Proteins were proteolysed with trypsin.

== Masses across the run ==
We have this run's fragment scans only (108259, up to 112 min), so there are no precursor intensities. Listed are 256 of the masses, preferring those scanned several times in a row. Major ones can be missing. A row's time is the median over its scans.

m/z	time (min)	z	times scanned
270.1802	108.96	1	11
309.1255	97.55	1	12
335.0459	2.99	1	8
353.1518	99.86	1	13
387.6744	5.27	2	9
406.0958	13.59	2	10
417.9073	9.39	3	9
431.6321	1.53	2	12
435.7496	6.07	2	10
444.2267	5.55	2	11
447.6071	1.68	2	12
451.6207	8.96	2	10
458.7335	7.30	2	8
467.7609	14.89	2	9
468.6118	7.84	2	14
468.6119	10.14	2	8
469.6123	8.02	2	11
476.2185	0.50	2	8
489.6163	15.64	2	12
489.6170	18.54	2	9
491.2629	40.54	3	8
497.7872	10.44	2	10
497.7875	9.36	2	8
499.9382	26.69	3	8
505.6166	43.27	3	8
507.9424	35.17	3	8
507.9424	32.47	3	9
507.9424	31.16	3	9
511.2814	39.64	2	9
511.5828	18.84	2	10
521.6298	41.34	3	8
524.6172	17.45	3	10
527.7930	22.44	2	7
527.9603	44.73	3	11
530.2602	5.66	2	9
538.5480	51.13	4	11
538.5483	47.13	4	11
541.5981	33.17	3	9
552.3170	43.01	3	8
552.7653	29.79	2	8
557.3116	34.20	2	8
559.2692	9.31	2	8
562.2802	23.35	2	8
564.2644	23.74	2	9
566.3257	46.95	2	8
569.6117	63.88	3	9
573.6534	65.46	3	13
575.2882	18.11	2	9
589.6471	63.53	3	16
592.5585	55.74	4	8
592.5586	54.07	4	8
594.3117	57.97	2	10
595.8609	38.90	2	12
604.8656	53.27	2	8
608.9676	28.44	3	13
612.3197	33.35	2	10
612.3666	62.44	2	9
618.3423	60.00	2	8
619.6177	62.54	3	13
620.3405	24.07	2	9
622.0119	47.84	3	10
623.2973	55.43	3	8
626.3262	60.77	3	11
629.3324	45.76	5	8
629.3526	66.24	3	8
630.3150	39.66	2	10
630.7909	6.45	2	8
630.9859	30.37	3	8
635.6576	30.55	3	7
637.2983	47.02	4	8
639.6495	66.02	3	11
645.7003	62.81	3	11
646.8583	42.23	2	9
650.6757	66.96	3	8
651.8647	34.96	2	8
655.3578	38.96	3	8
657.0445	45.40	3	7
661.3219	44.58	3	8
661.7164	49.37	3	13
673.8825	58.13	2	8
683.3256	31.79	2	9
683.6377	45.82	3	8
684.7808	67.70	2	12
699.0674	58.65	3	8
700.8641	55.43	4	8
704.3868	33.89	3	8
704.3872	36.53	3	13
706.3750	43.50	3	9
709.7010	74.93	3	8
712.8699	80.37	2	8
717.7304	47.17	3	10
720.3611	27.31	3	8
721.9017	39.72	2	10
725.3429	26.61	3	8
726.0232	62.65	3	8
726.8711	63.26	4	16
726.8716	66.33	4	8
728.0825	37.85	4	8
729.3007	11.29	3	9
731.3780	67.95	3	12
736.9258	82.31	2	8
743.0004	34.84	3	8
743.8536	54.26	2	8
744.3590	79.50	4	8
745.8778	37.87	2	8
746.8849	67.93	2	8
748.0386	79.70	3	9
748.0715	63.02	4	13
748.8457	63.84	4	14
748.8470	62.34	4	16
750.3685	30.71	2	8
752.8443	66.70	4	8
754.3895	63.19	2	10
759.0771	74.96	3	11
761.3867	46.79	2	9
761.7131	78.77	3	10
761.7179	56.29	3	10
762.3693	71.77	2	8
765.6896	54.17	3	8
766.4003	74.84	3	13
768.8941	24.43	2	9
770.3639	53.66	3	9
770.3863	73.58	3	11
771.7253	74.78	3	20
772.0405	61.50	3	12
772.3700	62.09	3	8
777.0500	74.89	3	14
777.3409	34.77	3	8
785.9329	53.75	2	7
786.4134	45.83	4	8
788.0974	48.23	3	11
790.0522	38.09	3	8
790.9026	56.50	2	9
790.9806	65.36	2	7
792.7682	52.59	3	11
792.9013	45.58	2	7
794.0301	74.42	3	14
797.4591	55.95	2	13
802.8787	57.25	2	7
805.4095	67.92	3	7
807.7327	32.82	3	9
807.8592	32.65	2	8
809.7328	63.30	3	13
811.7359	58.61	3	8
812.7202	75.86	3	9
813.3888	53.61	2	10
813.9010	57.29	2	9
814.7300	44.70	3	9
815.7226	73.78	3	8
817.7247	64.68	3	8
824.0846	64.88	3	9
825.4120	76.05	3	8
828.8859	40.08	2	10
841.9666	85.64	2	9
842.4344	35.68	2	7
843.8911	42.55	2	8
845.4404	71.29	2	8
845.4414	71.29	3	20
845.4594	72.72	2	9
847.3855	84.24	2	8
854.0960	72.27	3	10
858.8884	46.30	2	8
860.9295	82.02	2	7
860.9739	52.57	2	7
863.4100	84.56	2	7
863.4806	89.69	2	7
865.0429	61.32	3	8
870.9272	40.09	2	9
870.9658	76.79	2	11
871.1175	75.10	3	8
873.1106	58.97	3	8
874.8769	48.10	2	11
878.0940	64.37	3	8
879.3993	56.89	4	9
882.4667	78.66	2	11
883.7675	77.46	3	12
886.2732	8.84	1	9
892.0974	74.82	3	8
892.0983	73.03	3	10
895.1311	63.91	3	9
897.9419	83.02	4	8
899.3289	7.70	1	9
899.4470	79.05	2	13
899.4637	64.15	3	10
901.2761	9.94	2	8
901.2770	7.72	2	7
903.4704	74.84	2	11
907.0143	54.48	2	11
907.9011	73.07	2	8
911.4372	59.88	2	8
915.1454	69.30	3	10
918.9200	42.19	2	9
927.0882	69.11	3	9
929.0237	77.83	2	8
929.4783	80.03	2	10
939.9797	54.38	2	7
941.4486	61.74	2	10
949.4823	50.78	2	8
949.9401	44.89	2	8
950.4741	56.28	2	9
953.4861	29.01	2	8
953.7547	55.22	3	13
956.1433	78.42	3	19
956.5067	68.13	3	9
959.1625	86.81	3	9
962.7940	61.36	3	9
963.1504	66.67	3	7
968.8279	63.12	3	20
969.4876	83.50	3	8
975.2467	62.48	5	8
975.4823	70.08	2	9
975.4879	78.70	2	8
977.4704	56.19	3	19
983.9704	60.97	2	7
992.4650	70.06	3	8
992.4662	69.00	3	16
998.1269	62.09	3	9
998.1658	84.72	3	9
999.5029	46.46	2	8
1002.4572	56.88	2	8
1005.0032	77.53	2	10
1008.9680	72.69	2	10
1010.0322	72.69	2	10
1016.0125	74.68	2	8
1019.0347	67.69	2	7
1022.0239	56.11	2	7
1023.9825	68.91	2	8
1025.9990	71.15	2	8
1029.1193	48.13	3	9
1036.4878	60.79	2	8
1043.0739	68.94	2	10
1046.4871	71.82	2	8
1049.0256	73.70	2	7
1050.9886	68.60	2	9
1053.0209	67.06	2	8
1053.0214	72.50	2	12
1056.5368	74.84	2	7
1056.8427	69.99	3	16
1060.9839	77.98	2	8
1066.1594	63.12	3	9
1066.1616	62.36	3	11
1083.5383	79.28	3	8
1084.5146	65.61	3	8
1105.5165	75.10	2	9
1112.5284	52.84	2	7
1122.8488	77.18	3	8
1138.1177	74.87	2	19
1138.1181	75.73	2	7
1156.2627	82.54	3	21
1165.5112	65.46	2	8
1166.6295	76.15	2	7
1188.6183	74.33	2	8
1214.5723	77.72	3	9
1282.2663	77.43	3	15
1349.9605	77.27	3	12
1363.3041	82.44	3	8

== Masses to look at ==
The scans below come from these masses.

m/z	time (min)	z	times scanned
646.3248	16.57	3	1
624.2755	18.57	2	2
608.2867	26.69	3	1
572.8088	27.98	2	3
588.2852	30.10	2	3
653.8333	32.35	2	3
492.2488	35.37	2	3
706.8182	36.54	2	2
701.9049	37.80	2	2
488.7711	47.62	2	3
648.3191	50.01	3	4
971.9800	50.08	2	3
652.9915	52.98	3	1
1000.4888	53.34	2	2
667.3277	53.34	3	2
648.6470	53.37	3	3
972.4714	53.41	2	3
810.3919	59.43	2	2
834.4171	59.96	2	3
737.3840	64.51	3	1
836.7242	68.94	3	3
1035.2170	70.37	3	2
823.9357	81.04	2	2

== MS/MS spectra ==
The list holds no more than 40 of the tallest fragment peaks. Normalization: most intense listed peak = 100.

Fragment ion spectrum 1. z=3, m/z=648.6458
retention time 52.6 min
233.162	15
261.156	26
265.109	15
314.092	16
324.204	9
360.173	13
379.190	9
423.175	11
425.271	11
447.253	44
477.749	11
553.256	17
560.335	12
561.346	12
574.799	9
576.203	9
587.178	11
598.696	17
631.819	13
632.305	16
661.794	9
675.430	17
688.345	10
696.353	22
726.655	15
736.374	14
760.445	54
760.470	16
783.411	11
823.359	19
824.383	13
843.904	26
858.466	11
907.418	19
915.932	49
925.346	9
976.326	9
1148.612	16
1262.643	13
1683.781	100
Peptide: IFYQ[+0.9840]EDC[+57.0215]NLSLLDGKK (medium); else IFYQEDC[+57.0215]N[+0.9840]LSLLDGKK (very low)
The doubt is over which residue is modified.
Annotated peaks (top candidate):
| m/z | ion |
|---|---|
| 447.253 | y4 |
| 560.335 | y5 |
| 760.445 | y7 |
| 1262.643 | y11 |
| 631.819 | y11++ |
| 696.353 | y12++ |
| 1683.781 | y14 |
| 915.932 | y15++ |
| 261.156 | b2 |
| 553.256 | b4 |
| 907.418 | y15-NH3++ |
| 233.162 | a2 |

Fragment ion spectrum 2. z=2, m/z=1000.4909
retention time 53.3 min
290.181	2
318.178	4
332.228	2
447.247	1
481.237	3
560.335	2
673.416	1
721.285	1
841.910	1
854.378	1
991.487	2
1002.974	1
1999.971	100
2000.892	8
Peptide: [+57.0215]-IFYQEDC[+57.0215]NLSLLDGKK (low)
Annotated peaks:
| m/z | ion |
|---|---|
| 332.228 | y3 |
| 447.247 | y4 |
| 560.335 | y5 |
| 673.416 | y6 |
| 841.910 | y14++ |
| 318.178 | b2 |
| 481.237 | b3 |
| 290.181 | a2 |
| 991.487 | parent-H2O++ |

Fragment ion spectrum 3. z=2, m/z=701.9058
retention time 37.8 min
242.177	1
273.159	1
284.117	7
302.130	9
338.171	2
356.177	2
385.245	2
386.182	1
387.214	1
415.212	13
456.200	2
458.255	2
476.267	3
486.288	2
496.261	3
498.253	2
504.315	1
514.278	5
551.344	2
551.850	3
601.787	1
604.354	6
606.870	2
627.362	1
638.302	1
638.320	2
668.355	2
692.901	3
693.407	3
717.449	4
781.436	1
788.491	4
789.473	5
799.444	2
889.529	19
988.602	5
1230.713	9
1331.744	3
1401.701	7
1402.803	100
Peptide: ATELVTALKETVK (high)
Annotated peaks:
| m/z | ion |
|---|---|
| 476.267 | y4 |
| 604.354 | y5 |
| 717.449 | y6 |
| 788.491 | y7 |
| 889.529 | y8 |
| 988.602 | y9 |
| 551.344 | y10++ |
| 1230.713 | y11 |
| 1331.744 | y12 |
| 302.130 | b3 |
| 415.212 | b4 |
| 514.278 | b5 |
| 799.444 | b8 |
| 458.255 | y4-H2O |
| 486.288 | y9-NH3++ |
| 606.870 | y11-H2O++ |
| 284.117 | b3-H2O |
| 668.355 | b7-H2O |
| 781.436 | b8-H2O |
| 692.901 | parent-H2O++ |
| 693.407 | parent-NH3++ |
| 1402.803 | parent |

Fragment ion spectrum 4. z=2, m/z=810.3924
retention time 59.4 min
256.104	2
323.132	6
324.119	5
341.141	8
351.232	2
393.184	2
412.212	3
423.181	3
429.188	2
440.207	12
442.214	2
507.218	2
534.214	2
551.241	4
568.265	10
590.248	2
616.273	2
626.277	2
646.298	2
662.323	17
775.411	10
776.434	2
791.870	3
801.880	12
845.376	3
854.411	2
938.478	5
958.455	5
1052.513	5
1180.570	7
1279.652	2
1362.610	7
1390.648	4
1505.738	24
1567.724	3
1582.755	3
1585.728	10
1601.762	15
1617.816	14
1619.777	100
Peptide: NPEVQNYIC[+57.0215]DVIR (high)
Annotated peaks:
| m/z | ion |
|---|---|
| 662.323 | y5 |
| 775.411 | y6 |
| 938.478 | y7 |
| 1052.513 | y8 |
| 1180.570 | y9 |
| 1279.652 | y10 |
| 1505.738 | y12 |
| 341.141 | b3 |
| 440.207 | b4 |
| 568.265 | b5 |
| 845.376 | b7 |
| 958.455 | b8 |
| 1390.648 | y11-H2O |
| 323.132 | b3-H2O |
| 324.119 | b3-NH3 |
| 423.181 | b4-NH3 |
| 551.241 | b5-NH3 |
| 801.880 | parent-NH3++ |
| 1619.777 | parent |

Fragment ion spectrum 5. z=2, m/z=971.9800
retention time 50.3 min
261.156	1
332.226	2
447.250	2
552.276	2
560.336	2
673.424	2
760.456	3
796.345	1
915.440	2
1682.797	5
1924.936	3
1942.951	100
Peptide: IFYQEDC[+57.0215]NLSLLDGKK (high)
Annotated peaks:
| m/z | ion |
|---|---|
| 332.226 | y3 |
| 447.250 | y4 |
| 560.336 | y5 |
| 673.424 | y6 |
| 760.456 | y7 |
| 1682.797 | y14 |
| 915.440 | y15++ |
| 261.156 | b2 |
| 552.276 | b4 |
| 796.345 | b6 |
| 1942.951 | parent |

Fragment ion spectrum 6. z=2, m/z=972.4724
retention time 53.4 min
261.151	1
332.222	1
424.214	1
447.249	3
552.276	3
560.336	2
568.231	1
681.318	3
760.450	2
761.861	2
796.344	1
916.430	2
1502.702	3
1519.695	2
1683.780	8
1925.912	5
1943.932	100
Relative to scan 5, this peptide measures about 0.98 Da heavier. Recurring here: scan 5's b4, b6, y3, y4, y5 and y7. Moved by the same mass: that scan's y14 to 1683.780.
Peptide: IFYQEDC[+57.0215]N[+0.9840]LSLLDGKK (low); else IFYQEDC[+57.0215]NLSLLDGKK with an M+1 precursor (very low)
The extra dalton could be deamidation or an isotope peak.
Annotated peaks (top candidate):
| m/z | ion |
|---|---|
| 332.222 | y3 |
| 447.249 | y4 |
| 560.336 | y5 |
| 760.450 | y7 |
| 1683.780 | y14 |
| 424.214 | b3 |
| 552.276 | b4 |
| 681.318 | b5 |
| 796.344 | b6 |
| 1502.702 | y13-H2O |
| 1943.932 | parent |

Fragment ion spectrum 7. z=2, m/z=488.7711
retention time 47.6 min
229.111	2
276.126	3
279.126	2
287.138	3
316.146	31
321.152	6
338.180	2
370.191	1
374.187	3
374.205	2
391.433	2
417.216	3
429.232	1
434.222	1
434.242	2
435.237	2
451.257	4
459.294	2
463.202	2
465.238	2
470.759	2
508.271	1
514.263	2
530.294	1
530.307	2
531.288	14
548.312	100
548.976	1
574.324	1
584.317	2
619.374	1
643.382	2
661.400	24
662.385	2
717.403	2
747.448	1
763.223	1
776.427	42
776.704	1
Peptide: VTDISGTKR (low)
Annotated peaks:
| m/z | ion |
|---|---|
| 548.312 | y5 |
| 661.400 | y6 |
| 776.427 | y7 |
| 316.146 | b3 |
| 429.232 | b4 |
| 530.307 | y5-H2O |
| 531.288 | y5-NH3 |
| 643.382 | y6-H2O |

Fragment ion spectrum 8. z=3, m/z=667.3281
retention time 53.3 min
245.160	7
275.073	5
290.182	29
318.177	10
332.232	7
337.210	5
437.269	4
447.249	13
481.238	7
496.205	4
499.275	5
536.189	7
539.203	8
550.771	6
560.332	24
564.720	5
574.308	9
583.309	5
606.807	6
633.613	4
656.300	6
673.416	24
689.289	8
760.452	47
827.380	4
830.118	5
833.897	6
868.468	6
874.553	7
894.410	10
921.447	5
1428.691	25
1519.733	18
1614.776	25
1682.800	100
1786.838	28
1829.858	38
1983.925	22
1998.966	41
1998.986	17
Against scan 5, the neutral mass is about 57.02 Da heavier. The peaks in common include scan 5's y3, y4, y5, y6, y7 and y14. Shifted by that mass: scan 5's b2 to 318.177.
Peptide: [+57.0215]-IFYQEDC[+57.0215]NLSLLDGKK (fairly high)
Annotated peaks:
| m/z | ion |
|---|---|
| 332.232 | y3 |
| 447.249 | y4 |
| 560.332 | y5 |
| 673.416 | y6 |
| 337.210 | y6++ |
| 760.452 | y7 |
| 437.269 | y8++ |
| 574.308 | y10++ |
| 1519.733 | y13 |
| 1682.800 | y14 |
| 1829.858 | y15 |
| 318.177 | b2 |
| 481.238 | b3 |
| 290.182 | a2 |

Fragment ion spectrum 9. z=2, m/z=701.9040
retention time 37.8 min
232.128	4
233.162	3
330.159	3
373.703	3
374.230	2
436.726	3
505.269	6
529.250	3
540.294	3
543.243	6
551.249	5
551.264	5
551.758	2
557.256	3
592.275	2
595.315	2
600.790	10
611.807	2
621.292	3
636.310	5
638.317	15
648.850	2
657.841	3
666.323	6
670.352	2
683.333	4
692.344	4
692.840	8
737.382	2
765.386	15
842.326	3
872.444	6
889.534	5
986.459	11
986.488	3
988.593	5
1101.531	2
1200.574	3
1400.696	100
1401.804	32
Peptide: ATELVTALKETVK (low)
Annotated peaks:
| m/z | ion |
|---|---|
| 889.534 | y8 |
| 988.593 | y9 |

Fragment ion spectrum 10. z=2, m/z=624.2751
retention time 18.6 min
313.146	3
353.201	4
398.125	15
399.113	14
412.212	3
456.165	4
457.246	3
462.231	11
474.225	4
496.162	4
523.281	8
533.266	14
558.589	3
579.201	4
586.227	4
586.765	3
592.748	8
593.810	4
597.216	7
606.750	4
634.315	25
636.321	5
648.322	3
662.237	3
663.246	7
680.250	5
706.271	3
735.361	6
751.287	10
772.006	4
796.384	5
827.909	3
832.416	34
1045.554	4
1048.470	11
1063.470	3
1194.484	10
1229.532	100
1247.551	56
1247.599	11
Peptide: no reliable match

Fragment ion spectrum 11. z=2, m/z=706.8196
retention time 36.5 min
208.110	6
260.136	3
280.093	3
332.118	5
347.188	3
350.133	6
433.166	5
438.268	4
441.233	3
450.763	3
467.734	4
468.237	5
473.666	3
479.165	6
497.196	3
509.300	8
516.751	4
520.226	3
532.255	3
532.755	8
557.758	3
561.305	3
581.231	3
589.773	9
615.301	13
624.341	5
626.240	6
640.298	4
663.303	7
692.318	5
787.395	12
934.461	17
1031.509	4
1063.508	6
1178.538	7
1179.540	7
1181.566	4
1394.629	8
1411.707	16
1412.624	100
Peptide: SFDEFYDAYKK (high)
Annotated peaks:
| m/z | ion |
|---|---|
| 438.268 | y3 |
| 509.300 | y4 |
| 624.341 | y5 |
| 787.395 | y6 |
| 934.461 | y7 |
| 467.734 | y7++ |
| 1063.508 | y8 |
| 532.255 | y8++ |
| 1178.538 | y9 |
| 589.773 | y9++ |
| 663.303 | y10++ |
| 350.133 | b3 |
| 626.240 | b5 |
| 332.118 | b3-H2O |
| 1412.624 | parent |
| 1179.540 | y9 isotope |

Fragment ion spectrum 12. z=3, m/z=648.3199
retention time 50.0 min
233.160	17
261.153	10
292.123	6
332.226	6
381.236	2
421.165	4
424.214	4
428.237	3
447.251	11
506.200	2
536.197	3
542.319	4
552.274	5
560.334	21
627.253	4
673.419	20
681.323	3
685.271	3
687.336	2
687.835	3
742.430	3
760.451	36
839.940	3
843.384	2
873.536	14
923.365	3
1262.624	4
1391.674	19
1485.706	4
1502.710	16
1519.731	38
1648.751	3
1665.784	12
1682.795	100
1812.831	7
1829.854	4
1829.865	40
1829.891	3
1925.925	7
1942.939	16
Same neutral mass as scan 5, in a different charge state and at about the same time. Shared peaks include scan 5's b2, b4, y3, y4, y5, y6, y7 and y14.
Peptide: IFYQEDC[+57.0215]NLSLLDGKK (high)
Annotated peaks:
| m/z | ion |
|---|---|
| 332.226 | y3 |
| 447.251 | y4 |
| 560.334 | y5 |
| 673.419 | y6 |
| 760.451 | y7 |
| 873.536 | y8 |
| 1262.624 | y11 |
| 1391.674 | y12 |
| 1519.731 | y13 |
| 1682.795 | y14 |
| 1829.865 | y15 |
| 261.153 | b2 |
| 424.214 | b3 |
| 552.274 | b4 |
| 681.323 | b5 |
| 542.319 | y5-H2O |
| 742.430 | y7-H2O |
| 687.336 | y12-H2O++ |
| 687.835 | y12-NH3++ |
| 1502.710 | y13-NH3 |
| 1665.784 | y14-NH3 |
| 1812.831 | y15-NH3 |
| 233.160 | a2 |
| 1942.939 | parent |
| 536.197 | int YQED |

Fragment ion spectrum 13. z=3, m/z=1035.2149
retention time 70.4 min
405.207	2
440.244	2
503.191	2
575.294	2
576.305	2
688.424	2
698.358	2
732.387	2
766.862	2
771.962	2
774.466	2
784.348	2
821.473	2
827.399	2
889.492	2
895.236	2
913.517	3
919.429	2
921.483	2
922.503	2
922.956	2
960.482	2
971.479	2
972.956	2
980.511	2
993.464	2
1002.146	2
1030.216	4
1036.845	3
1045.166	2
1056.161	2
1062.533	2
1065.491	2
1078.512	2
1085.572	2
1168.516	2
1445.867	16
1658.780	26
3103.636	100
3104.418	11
Peptide: LLDPSGALKPGIVLAPPEGDAGTGMVATNSVR (low)
Annotated peaks:
| m/z | ion |
|---|---|
| 576.305 | y5 |
| 1658.780 | y17 |
| 971.479 | y20++ |
| 921.483 | y29+++ |
| 1445.867 | b15 |
| 771.962 | b16++ |
| 913.517 | b19++ |
| 1085.572 | b23++ |
| 3103.636 | parent |

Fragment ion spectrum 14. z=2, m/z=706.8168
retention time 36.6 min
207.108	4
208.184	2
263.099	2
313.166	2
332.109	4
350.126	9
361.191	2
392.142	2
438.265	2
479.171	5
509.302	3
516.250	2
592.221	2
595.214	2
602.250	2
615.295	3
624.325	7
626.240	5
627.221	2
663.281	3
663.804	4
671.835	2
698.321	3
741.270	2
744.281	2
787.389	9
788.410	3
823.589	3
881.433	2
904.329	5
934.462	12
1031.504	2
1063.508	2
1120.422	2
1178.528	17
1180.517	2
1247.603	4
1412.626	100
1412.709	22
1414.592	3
The same precursor as scan 11 and at about the same time. Recurring here: that scan's b5, y3, y4, y5, y6, y7, y8 and y9.
Peptide: SFDEFYDAYKK (high)
Annotated peaks:
| m/z | ion |
|---|---|
| 438.265 | y3 |
| 509.302 | y4 |
| 624.325 | y5 |
| 787.389 | y6 |
| 934.462 | y7 |
| 1063.508 | y8 |
| 1178.528 | y9 |
| 350.126 | b3 |
| 479.171 | b4 |
| 626.240 | b5 |
| 904.329 | b7 |
| 1120.422 | b9-H2O |
| 207.108 | a2 |
| 1412.626 | parent |
| 392.142 | int FDE |

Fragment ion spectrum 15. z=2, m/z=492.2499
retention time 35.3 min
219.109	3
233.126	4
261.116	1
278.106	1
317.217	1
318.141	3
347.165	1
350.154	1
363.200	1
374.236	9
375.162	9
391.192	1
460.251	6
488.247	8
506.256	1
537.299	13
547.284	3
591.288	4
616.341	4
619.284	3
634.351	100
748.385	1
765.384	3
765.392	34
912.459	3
Peptide: AFMPYGGIK (high)
Annotated peaks:
| m/z | ion |
|---|---|
| 317.217 | y3 |
| 374.236 | y4 |
| 537.299 | y5 |
| 634.351 | y6 |
| 765.392 | y7 |
| 912.459 | y8 |
| 219.109 | b2 |
| 350.154 | b3 |
| 318.141 | int PYG |
| 375.162 | int PYGG |
| 391.192 | int YGGI |
| 488.247 | int PYGGI |

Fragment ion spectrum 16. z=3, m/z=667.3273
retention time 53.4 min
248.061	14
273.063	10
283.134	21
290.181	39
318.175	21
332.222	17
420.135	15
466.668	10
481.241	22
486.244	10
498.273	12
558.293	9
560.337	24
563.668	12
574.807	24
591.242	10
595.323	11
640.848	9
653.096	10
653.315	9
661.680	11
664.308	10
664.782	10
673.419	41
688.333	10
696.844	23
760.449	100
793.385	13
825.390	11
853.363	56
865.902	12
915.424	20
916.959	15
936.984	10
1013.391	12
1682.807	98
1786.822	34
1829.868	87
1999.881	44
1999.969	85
Same precursor as scan 8 and at about the same time. Shared peaks include scan 8's b2, b3, y3, y5, y6, y7, y14 and y15.
Peptide: [+57.0215]-IFYQEDC[+57.0215]NLSLLDGKK (fairly high)
Annotated peaks:
| m/z | ion |
|---|---|
| 332.222 | y3 |
| 560.337 | y5 |
| 673.419 | y6 |
| 760.449 | y7 |
| 1682.807 | y14 |
| 1829.868 | y15 |
| 915.424 | y15++ |
| 318.175 | b2 |
| 481.241 | b3 |
| 853.363 | b6 |
| 1013.391 | b7 |
| 290.181 | a2 |
| 1999.969 | parent |

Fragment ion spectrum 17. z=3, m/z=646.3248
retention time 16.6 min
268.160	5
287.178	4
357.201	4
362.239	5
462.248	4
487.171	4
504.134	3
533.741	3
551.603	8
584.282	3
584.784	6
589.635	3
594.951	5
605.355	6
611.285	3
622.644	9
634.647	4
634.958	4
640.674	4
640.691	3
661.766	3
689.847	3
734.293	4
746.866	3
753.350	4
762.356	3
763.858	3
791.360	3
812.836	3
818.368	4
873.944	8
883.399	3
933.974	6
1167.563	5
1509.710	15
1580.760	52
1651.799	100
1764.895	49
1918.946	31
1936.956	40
Peptide: ATLAADQVHFYDKDSKK (fairly high)
Annotated peaks:
| m/z | ion |
|---|---|
| 362.239 | y3 |
| 605.355 | y5 |
| 1167.563 | y9 |
| 584.282 | y9++ |
| 1509.710 | y12 |
| 1580.760 | y13 |
| 1651.799 | y14 |
| 1764.895 | y15 |
| 622.644 | y16+++ |
| 746.866 | y12-NH3++ |
| 873.944 | y15-H2O++ |
| 268.160 | b3-H2O |
| 1936.956 | parent |

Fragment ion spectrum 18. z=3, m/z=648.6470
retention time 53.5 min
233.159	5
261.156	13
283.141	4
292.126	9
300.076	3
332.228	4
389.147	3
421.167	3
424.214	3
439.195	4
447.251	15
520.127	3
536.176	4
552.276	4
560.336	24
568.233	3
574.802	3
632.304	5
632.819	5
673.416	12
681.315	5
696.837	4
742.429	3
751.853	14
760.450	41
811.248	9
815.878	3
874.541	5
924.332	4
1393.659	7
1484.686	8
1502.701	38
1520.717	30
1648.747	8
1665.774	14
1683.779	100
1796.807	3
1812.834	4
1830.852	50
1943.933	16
Relative to scan 5, this peptide measures about 0.97 Da heavier. Shared peaks include that scan's b2, b4, y3, y4, y5, y6 and y7. Moved by the same mass: scan 5's y14 to 1683.779.
Peptide: IFYQEDC[+57.0215]N[+0.9840]LSLLDGKK (fairly high)
Annotated peaks:
| m/z | ion |
|---|---|
| 332.228 | y3 |
| 447.251 | y4 |
| 560.336 | y5 |
| 673.416 | y6 |
| 760.450 | y7 |
| 574.802 | y10++ |
| 632.304 | y11++ |
| 696.837 | y12++ |
| 1520.717 | y13 |
| 1683.779 | y14 |
| 1830.852 | y15 |
| 261.156 | b2 |
| 424.214 | b3 |
| 552.276 | b4 |
| 681.315 | b5 |
| 742.429 | y7-H2O |
| 1502.701 | y13-H2O |
| 751.853 | y13-H2O++ |
| 1665.774 | y14-H2O |
| 1812.834 | y15-H2O |
| 233.159 | a2 |
| 1943.933 | parent |
| 292.126 | int YQ |
| 389.147 | int C[+57.0215]N[+0.9840]L |
| 421.167 | int YQE |
| 439.195 | int FYQ |
| 520.127 | int EDC[+57.0215]N[+0.9840] |
| 568.233 | int FYQE |

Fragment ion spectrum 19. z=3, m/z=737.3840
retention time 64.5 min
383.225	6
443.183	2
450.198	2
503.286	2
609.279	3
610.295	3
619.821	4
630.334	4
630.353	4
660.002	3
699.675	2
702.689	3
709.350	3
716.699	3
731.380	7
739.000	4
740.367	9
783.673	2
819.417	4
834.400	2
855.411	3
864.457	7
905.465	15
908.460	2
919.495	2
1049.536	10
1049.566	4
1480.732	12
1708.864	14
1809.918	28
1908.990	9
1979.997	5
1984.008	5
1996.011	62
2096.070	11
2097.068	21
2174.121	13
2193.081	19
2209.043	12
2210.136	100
Peptide: ITSVTNLLEEGHTPESLLEK (fairly high)
Annotated peaks:
| m/z | ion |
|---|---|
| 1809.918 | y16 |
| 905.465 | y16++ |
| 1908.990 | y17 |
| 1996.011 | y18 |
| 2097.068 | y19 |
| 383.225 | b4-H2O |
| 731.380 | parent-H2O+++ |

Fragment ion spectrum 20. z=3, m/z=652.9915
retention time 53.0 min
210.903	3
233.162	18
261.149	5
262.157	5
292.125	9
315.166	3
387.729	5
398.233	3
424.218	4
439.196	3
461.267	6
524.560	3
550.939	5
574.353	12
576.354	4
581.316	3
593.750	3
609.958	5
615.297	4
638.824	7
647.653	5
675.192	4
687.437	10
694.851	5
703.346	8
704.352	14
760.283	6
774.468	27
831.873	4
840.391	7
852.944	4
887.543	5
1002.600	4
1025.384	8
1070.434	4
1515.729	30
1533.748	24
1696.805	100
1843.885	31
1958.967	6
Peptide: no confident match

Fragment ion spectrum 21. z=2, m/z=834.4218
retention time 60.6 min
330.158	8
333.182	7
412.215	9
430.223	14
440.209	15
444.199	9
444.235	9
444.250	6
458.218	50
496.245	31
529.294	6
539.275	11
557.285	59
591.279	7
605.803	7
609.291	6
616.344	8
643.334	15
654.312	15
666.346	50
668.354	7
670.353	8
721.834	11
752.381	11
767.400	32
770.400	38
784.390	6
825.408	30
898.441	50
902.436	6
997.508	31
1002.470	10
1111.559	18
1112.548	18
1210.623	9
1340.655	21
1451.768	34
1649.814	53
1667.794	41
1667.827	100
Peptide: SELGAVNVMTGIYTGR (high)
Annotated peaks:
| m/z | ion |
|---|---|
| 333.182 | y3 |
| 496.245 | y4 |
| 666.346 | y6 |
| 767.400 | y7 |
| 898.441 | y8 |
| 997.508 | y9 |
| 1111.559 | y10 |
| 1210.623 | y11 |
| 605.803 | y11++ |
| 1451.768 | y14 |
| 330.158 | b3 |
| 458.218 | b5 |
| 557.285 | b6 |
| 770.400 | b8 |
| 1002.470 | b10 |
| 440.209 | b5-H2O |
| 539.275 | b6-H2O |
| 654.312 | b7-NH3 |
| 752.381 | b8-H2O |
| 529.294 | a6 |
| 825.408 | parent-H2O++ |
| 1667.827 | parent |

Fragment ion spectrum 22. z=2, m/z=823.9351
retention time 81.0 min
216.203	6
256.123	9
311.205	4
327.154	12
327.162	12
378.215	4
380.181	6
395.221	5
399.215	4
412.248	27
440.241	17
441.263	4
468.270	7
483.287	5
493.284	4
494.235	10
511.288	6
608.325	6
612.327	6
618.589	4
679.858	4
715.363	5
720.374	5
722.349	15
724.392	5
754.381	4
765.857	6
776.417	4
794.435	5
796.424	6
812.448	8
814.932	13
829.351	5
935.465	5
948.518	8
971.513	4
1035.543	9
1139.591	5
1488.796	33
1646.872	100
Peptide: not identified

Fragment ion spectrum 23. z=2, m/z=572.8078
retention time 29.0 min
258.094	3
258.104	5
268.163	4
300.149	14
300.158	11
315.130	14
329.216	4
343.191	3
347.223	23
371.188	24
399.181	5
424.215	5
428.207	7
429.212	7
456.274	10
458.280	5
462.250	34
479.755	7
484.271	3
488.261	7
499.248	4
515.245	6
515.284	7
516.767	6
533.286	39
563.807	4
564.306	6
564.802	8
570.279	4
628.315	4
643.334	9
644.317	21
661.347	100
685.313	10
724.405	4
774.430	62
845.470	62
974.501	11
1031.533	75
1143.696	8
Peptide: IGEAIQADLSK (high)
Annotated peaks:
| m/z | ion |
|---|---|
| 347.223 | y3 |
| 462.250 | y4 |
| 533.286 | y5 |
| 661.347 | y6 |
| 774.430 | y7 |
| 845.470 | y8 |
| 974.501 | y9 |
| 1031.533 | y10 |
| 300.158 | b3 |
| 371.188 | b4 |
| 484.271 | b5 |
| 329.216 | y3-H2O |
| 515.284 | y5-H2O |
| 643.334 | y6-H2O |
| 644.317 | y6-NH3 |
| 343.191 | a4 |
| 456.274 | a5 |
| 563.807 | parent-H2O++ |
| 564.306 | parent-NH3++ |
| 258.104 | int GEA |
| 428.207 | int IQAD |

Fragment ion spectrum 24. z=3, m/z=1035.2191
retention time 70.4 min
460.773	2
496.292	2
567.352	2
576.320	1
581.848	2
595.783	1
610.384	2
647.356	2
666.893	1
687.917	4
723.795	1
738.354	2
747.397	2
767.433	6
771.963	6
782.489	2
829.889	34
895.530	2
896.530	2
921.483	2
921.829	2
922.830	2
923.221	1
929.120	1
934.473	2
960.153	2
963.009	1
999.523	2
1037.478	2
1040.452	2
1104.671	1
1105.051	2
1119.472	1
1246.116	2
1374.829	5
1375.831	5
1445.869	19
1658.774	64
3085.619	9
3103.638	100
Peptide: LLDPSGALKPGIVLAPPEGDAGTGMVATNSVR (fairly high)
Annotated peaks:
| m/z | ion |
|---|---|
| 934.473 | y9 |
| 1658.774 | y17 |
| 829.889 | y17++ |
| 1105.051 | y23++ |
| 921.483 | y29+++ |
| 767.433 | b8 |
| 895.530 | b9 |
| 581.848 | b12++ |
| 1374.829 | b14 |
| 687.917 | b14++ |
| 1445.869 | b15 |
| 771.963 | b16++ |
| 3103.638 | parent |
| 896.530 | b9 isotope |
| 1375.831 | b14 isotope |

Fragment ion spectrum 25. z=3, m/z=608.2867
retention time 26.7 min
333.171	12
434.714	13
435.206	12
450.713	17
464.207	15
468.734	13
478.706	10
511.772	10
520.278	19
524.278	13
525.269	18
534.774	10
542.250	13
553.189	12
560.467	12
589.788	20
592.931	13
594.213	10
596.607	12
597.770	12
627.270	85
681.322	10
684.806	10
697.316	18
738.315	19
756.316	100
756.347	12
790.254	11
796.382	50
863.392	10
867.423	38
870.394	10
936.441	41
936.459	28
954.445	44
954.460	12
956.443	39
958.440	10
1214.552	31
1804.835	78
Peptide: unidentified

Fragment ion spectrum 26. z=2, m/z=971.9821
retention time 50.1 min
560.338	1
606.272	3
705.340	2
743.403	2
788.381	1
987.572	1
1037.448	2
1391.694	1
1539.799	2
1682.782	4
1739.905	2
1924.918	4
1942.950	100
The same neutral mass as scan 12, in a different charge state and at about the same time. The peaks in common include scan 12's y5, y12 and y14.
Peptide: IFYQEDC[+57.0215]NLSLLDGKK (fairly high)
Annotated peaks:
| m/z | ion |
|---|---|
| 560.338 | y5 |
| 987.572 | y9 |
| 1391.694 | y12 |
| 1682.782 | y14 |
| 1942.950 | parent |

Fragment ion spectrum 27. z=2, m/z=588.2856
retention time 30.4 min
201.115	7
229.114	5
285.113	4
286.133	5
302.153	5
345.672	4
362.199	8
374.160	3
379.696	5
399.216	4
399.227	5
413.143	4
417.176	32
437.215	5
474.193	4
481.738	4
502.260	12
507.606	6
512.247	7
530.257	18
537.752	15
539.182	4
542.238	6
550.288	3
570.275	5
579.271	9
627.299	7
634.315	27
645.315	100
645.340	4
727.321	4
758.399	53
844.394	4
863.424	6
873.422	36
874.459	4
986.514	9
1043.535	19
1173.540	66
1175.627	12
Peptide: MGLDIGPESQK with an M+1 precursor (high)
Annotated peaks:
| m/z | ion |
|---|---|
| 362.199 | y3 |
| 645.315 | y6 |
| 758.399 | y7 |
| 379.696 | y7++ |
| 873.422 | y8 |
| 437.215 | y8++ |
| 986.514 | y9 |
| 1043.535 | y10 |
| 302.153 | b3 |
| 417.176 | b4 |
| 530.257 | b5 |
| 570.275 | y5-H2O |
| 286.133 | y5-NH3++ |
| 627.299 | y6-H2O |
| 512.247 | b5-H2O |
| 579.271 | parent-NH3++ |

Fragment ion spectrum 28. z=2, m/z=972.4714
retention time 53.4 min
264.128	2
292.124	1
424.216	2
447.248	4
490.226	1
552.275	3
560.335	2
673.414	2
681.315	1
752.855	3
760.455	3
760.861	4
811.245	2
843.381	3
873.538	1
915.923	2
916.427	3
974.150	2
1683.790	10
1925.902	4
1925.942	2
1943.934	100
Same neutral mass as scan 18, at another charge and at about the same time. Recurring here: scan 18's b3, b4, b5, y4, y5, y6, y7 and y14.
Peptide: IFYQEDC[+57.0215]N[+0.9840]LSLLDGKK (fairly high)
Annotated peaks:
| m/z | ion |
|---|---|
| 447.248 | y4 |
| 560.335 | y5 |
| 673.414 | y6 |
| 760.455 | y7 |
| 873.538 | y8 |
| 760.861 | y13++ |
| 1683.790 | y14 |
| 915.923 | y15++ |
| 424.216 | b3 |
| 552.275 | b4 |
| 681.315 | b5 |
| 916.427 | y15++ isotope |

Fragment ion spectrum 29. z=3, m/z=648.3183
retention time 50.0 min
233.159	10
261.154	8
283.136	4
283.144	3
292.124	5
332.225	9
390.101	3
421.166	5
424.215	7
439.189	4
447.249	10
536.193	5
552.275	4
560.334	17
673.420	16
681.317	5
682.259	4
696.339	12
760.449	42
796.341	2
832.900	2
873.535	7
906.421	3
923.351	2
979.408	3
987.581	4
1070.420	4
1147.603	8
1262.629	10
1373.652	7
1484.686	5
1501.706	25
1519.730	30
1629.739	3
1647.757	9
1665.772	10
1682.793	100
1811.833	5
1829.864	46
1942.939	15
The same precursor as scan 12 and at about the same time. Recurring here: that scan's y5, y6, y7, y8, y11, y13, y14 and y15.
Peptide: IFYQEDC[+57.0215]NLSLLDGKK (high)
Annotated peaks:
| m/z | ion |
|---|---|
| 332.225 | y3 |
| 447.249 | y4 |
| 560.334 | y5 |
| 673.420 | y6 |
| 760.449 | y7 |
| 873.535 | y8 |
| 987.581 | y9 |
| 1147.603 | y10 |
| 1262.629 | y11 |
| 696.339 | y12++ |
| 1519.730 | y13 |
| 1682.793 | y14 |
| 1829.864 | y15 |
| 261.154 | b2 |
| 424.215 | b3 |
| 552.275 | b4 |
| 681.317 | b5 |
| 796.341 | b6 |
| 1070.420 | b8 |
| 1373.652 | y12-H2O |
| 1501.706 | y13-H2O |
| 1665.772 | y14-NH3 |
| 832.900 | y14-H2O++ |
| 1811.833 | y15-H2O |
| 906.421 | y15-H2O++ |
| 233.159 | a2 |
| 1942.939 | parent |
| 390.101 | int DC[+57.0215]N |
| 421.166 | int YQE |
| 536.193 | int YQED |

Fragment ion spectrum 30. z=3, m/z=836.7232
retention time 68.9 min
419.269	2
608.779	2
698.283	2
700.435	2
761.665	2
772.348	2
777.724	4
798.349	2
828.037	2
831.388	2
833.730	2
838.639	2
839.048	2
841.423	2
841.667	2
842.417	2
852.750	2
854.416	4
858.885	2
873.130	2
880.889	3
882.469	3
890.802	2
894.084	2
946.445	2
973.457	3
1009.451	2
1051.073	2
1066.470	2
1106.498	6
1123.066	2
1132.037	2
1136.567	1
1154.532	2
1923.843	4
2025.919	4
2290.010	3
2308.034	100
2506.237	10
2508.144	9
Peptide: SLPWTYENMGLIYNKDC[+57.0215]FEK (low)
Annotated peaks:
| m/z | ion |
|---|---|
| 698.283 | y5 |
| 608.779 | y9++ |
| 880.889 | y14++ |
| 1923.843 | y15 |
| 2308.034 | y18 |
| 1154.532 | y18++ |
| 2290.010 | y18-H2O |
| 973.457 | b8-H2O |
| 2508.144 | parent |

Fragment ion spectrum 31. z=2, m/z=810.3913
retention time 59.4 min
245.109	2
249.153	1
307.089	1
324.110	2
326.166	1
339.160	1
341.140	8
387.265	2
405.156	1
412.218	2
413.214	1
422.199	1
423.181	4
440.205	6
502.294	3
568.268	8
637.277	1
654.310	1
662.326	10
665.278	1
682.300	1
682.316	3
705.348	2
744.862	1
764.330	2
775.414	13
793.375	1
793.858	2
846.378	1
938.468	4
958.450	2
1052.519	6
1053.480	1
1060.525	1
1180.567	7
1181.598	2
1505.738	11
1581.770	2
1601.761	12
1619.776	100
The same precursor as scan 4 and at about the same time. Shared peaks include scan 4's b5, b8, y5, y6, y7, y8, y9 and y12.
Peptide: NPEVQNYIC[+57.0215]DVIR (high)
Annotated peaks:
| m/z | ion |
|---|---|
| 387.265 | y3 |
| 502.294 | y4 |
| 662.326 | y5 |
| 775.414 | y6 |
| 938.468 | y7 |
| 1052.519 | y8 |
| 1180.567 | y9 |
| 1505.738 | y12 |
| 341.140 | b3 |
| 440.205 | b4 |
| 568.268 | b5 |
| 682.316 | b6 |
| 958.450 | b8 |
| 744.862 | y12-NH3++ |
| 324.110 | b3-NH3 |
| 422.199 | b4-H2O |
| 423.181 | b4-NH3 |
| 665.278 | b6-NH3 |
| 412.218 | a4 |
| 1619.776 | parent |
| 326.166 | int PEV |

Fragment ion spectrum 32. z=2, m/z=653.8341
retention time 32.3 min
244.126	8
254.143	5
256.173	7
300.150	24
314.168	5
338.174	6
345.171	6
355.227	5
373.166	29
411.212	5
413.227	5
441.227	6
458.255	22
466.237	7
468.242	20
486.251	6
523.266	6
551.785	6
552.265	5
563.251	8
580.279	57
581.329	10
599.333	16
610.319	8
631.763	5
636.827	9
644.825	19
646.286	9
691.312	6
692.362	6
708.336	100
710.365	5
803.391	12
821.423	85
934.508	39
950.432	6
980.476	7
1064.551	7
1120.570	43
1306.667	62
Peptide: SVGELLQNQYR (high)
Annotated peaks:
| m/z | ion |
|---|---|
| 338.174 | y2 |
| 466.237 | y3 |
| 580.279 | y4 |
| 708.336 | y5 |
| 821.423 | y6 |
| 411.212 | y6++ |
| 934.508 | y7 |
| 1120.570 | y9 |
| 610.319 | y10++ |
| 244.126 | b3 |
| 373.166 | b4 |
| 486.251 | b5 |
| 599.333 | b6 |
| 563.251 | y4-NH3 |
| 691.312 | y5-NH3 |
| 523.266 | y8-H2O++ |
| 551.785 | y9-H2O++ |
| 552.265 | y9-NH3++ |
| 468.242 | b5-H2O |
| 581.329 | b6-H2O |
| 710.365 | b7-NH3 |
| 345.171 | a4 |
| 458.255 | a5 |
| 644.825 | parent-H2O++ |
| 1306.667 | parent |
| 300.150 | int GEL |

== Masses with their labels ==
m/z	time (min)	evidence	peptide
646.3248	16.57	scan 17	ATLAADQVHFYDKDSKK
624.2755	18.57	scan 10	unassigned
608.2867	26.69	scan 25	unassigned
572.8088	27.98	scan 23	IGEAIQADLSK
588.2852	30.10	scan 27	MGLDIGPESQK with an M+1 precursor
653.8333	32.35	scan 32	SVGELLQNQYR
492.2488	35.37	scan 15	AFMPYGGIK
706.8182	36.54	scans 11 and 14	SFDEFYDAYKK
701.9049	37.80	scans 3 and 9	ATELVTALKETVK
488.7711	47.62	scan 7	VTDISGTKR (uncertain)
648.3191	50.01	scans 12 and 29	IFYQEDC[+57.0215]NLSLLDGKK
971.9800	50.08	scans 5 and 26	IFYQEDC[+57.0215]NLSLLDGKK
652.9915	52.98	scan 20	unassigned
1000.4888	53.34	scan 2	[+57.0215]-IFYQEDC[+57.0215]NLSLLDGKK (only a guess)
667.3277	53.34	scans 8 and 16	[+57.0215]-IFYQEDC[+57.0215]NLSLLDGKK
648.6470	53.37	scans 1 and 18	IFYQEDC[+57.0215]N[+0.9840]LSLLDGKK
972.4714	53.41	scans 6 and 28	IFYQEDC[+57.0215]N[+0.9840]LSLLDGKK
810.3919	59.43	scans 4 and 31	NPEVQNYIC[+57.0215]DVIR
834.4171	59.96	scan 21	SELGAVNVMTGIYTGR
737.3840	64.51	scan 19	ITSVTNLLEEGHTPESLLEK
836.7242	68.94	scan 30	SLPWTYENMGLIYNKDC[+57.0215]FEK (uncertain)
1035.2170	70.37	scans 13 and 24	LLDPSGALKPGIVLAPPEGDAGTGMVATNSVR
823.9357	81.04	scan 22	unassigned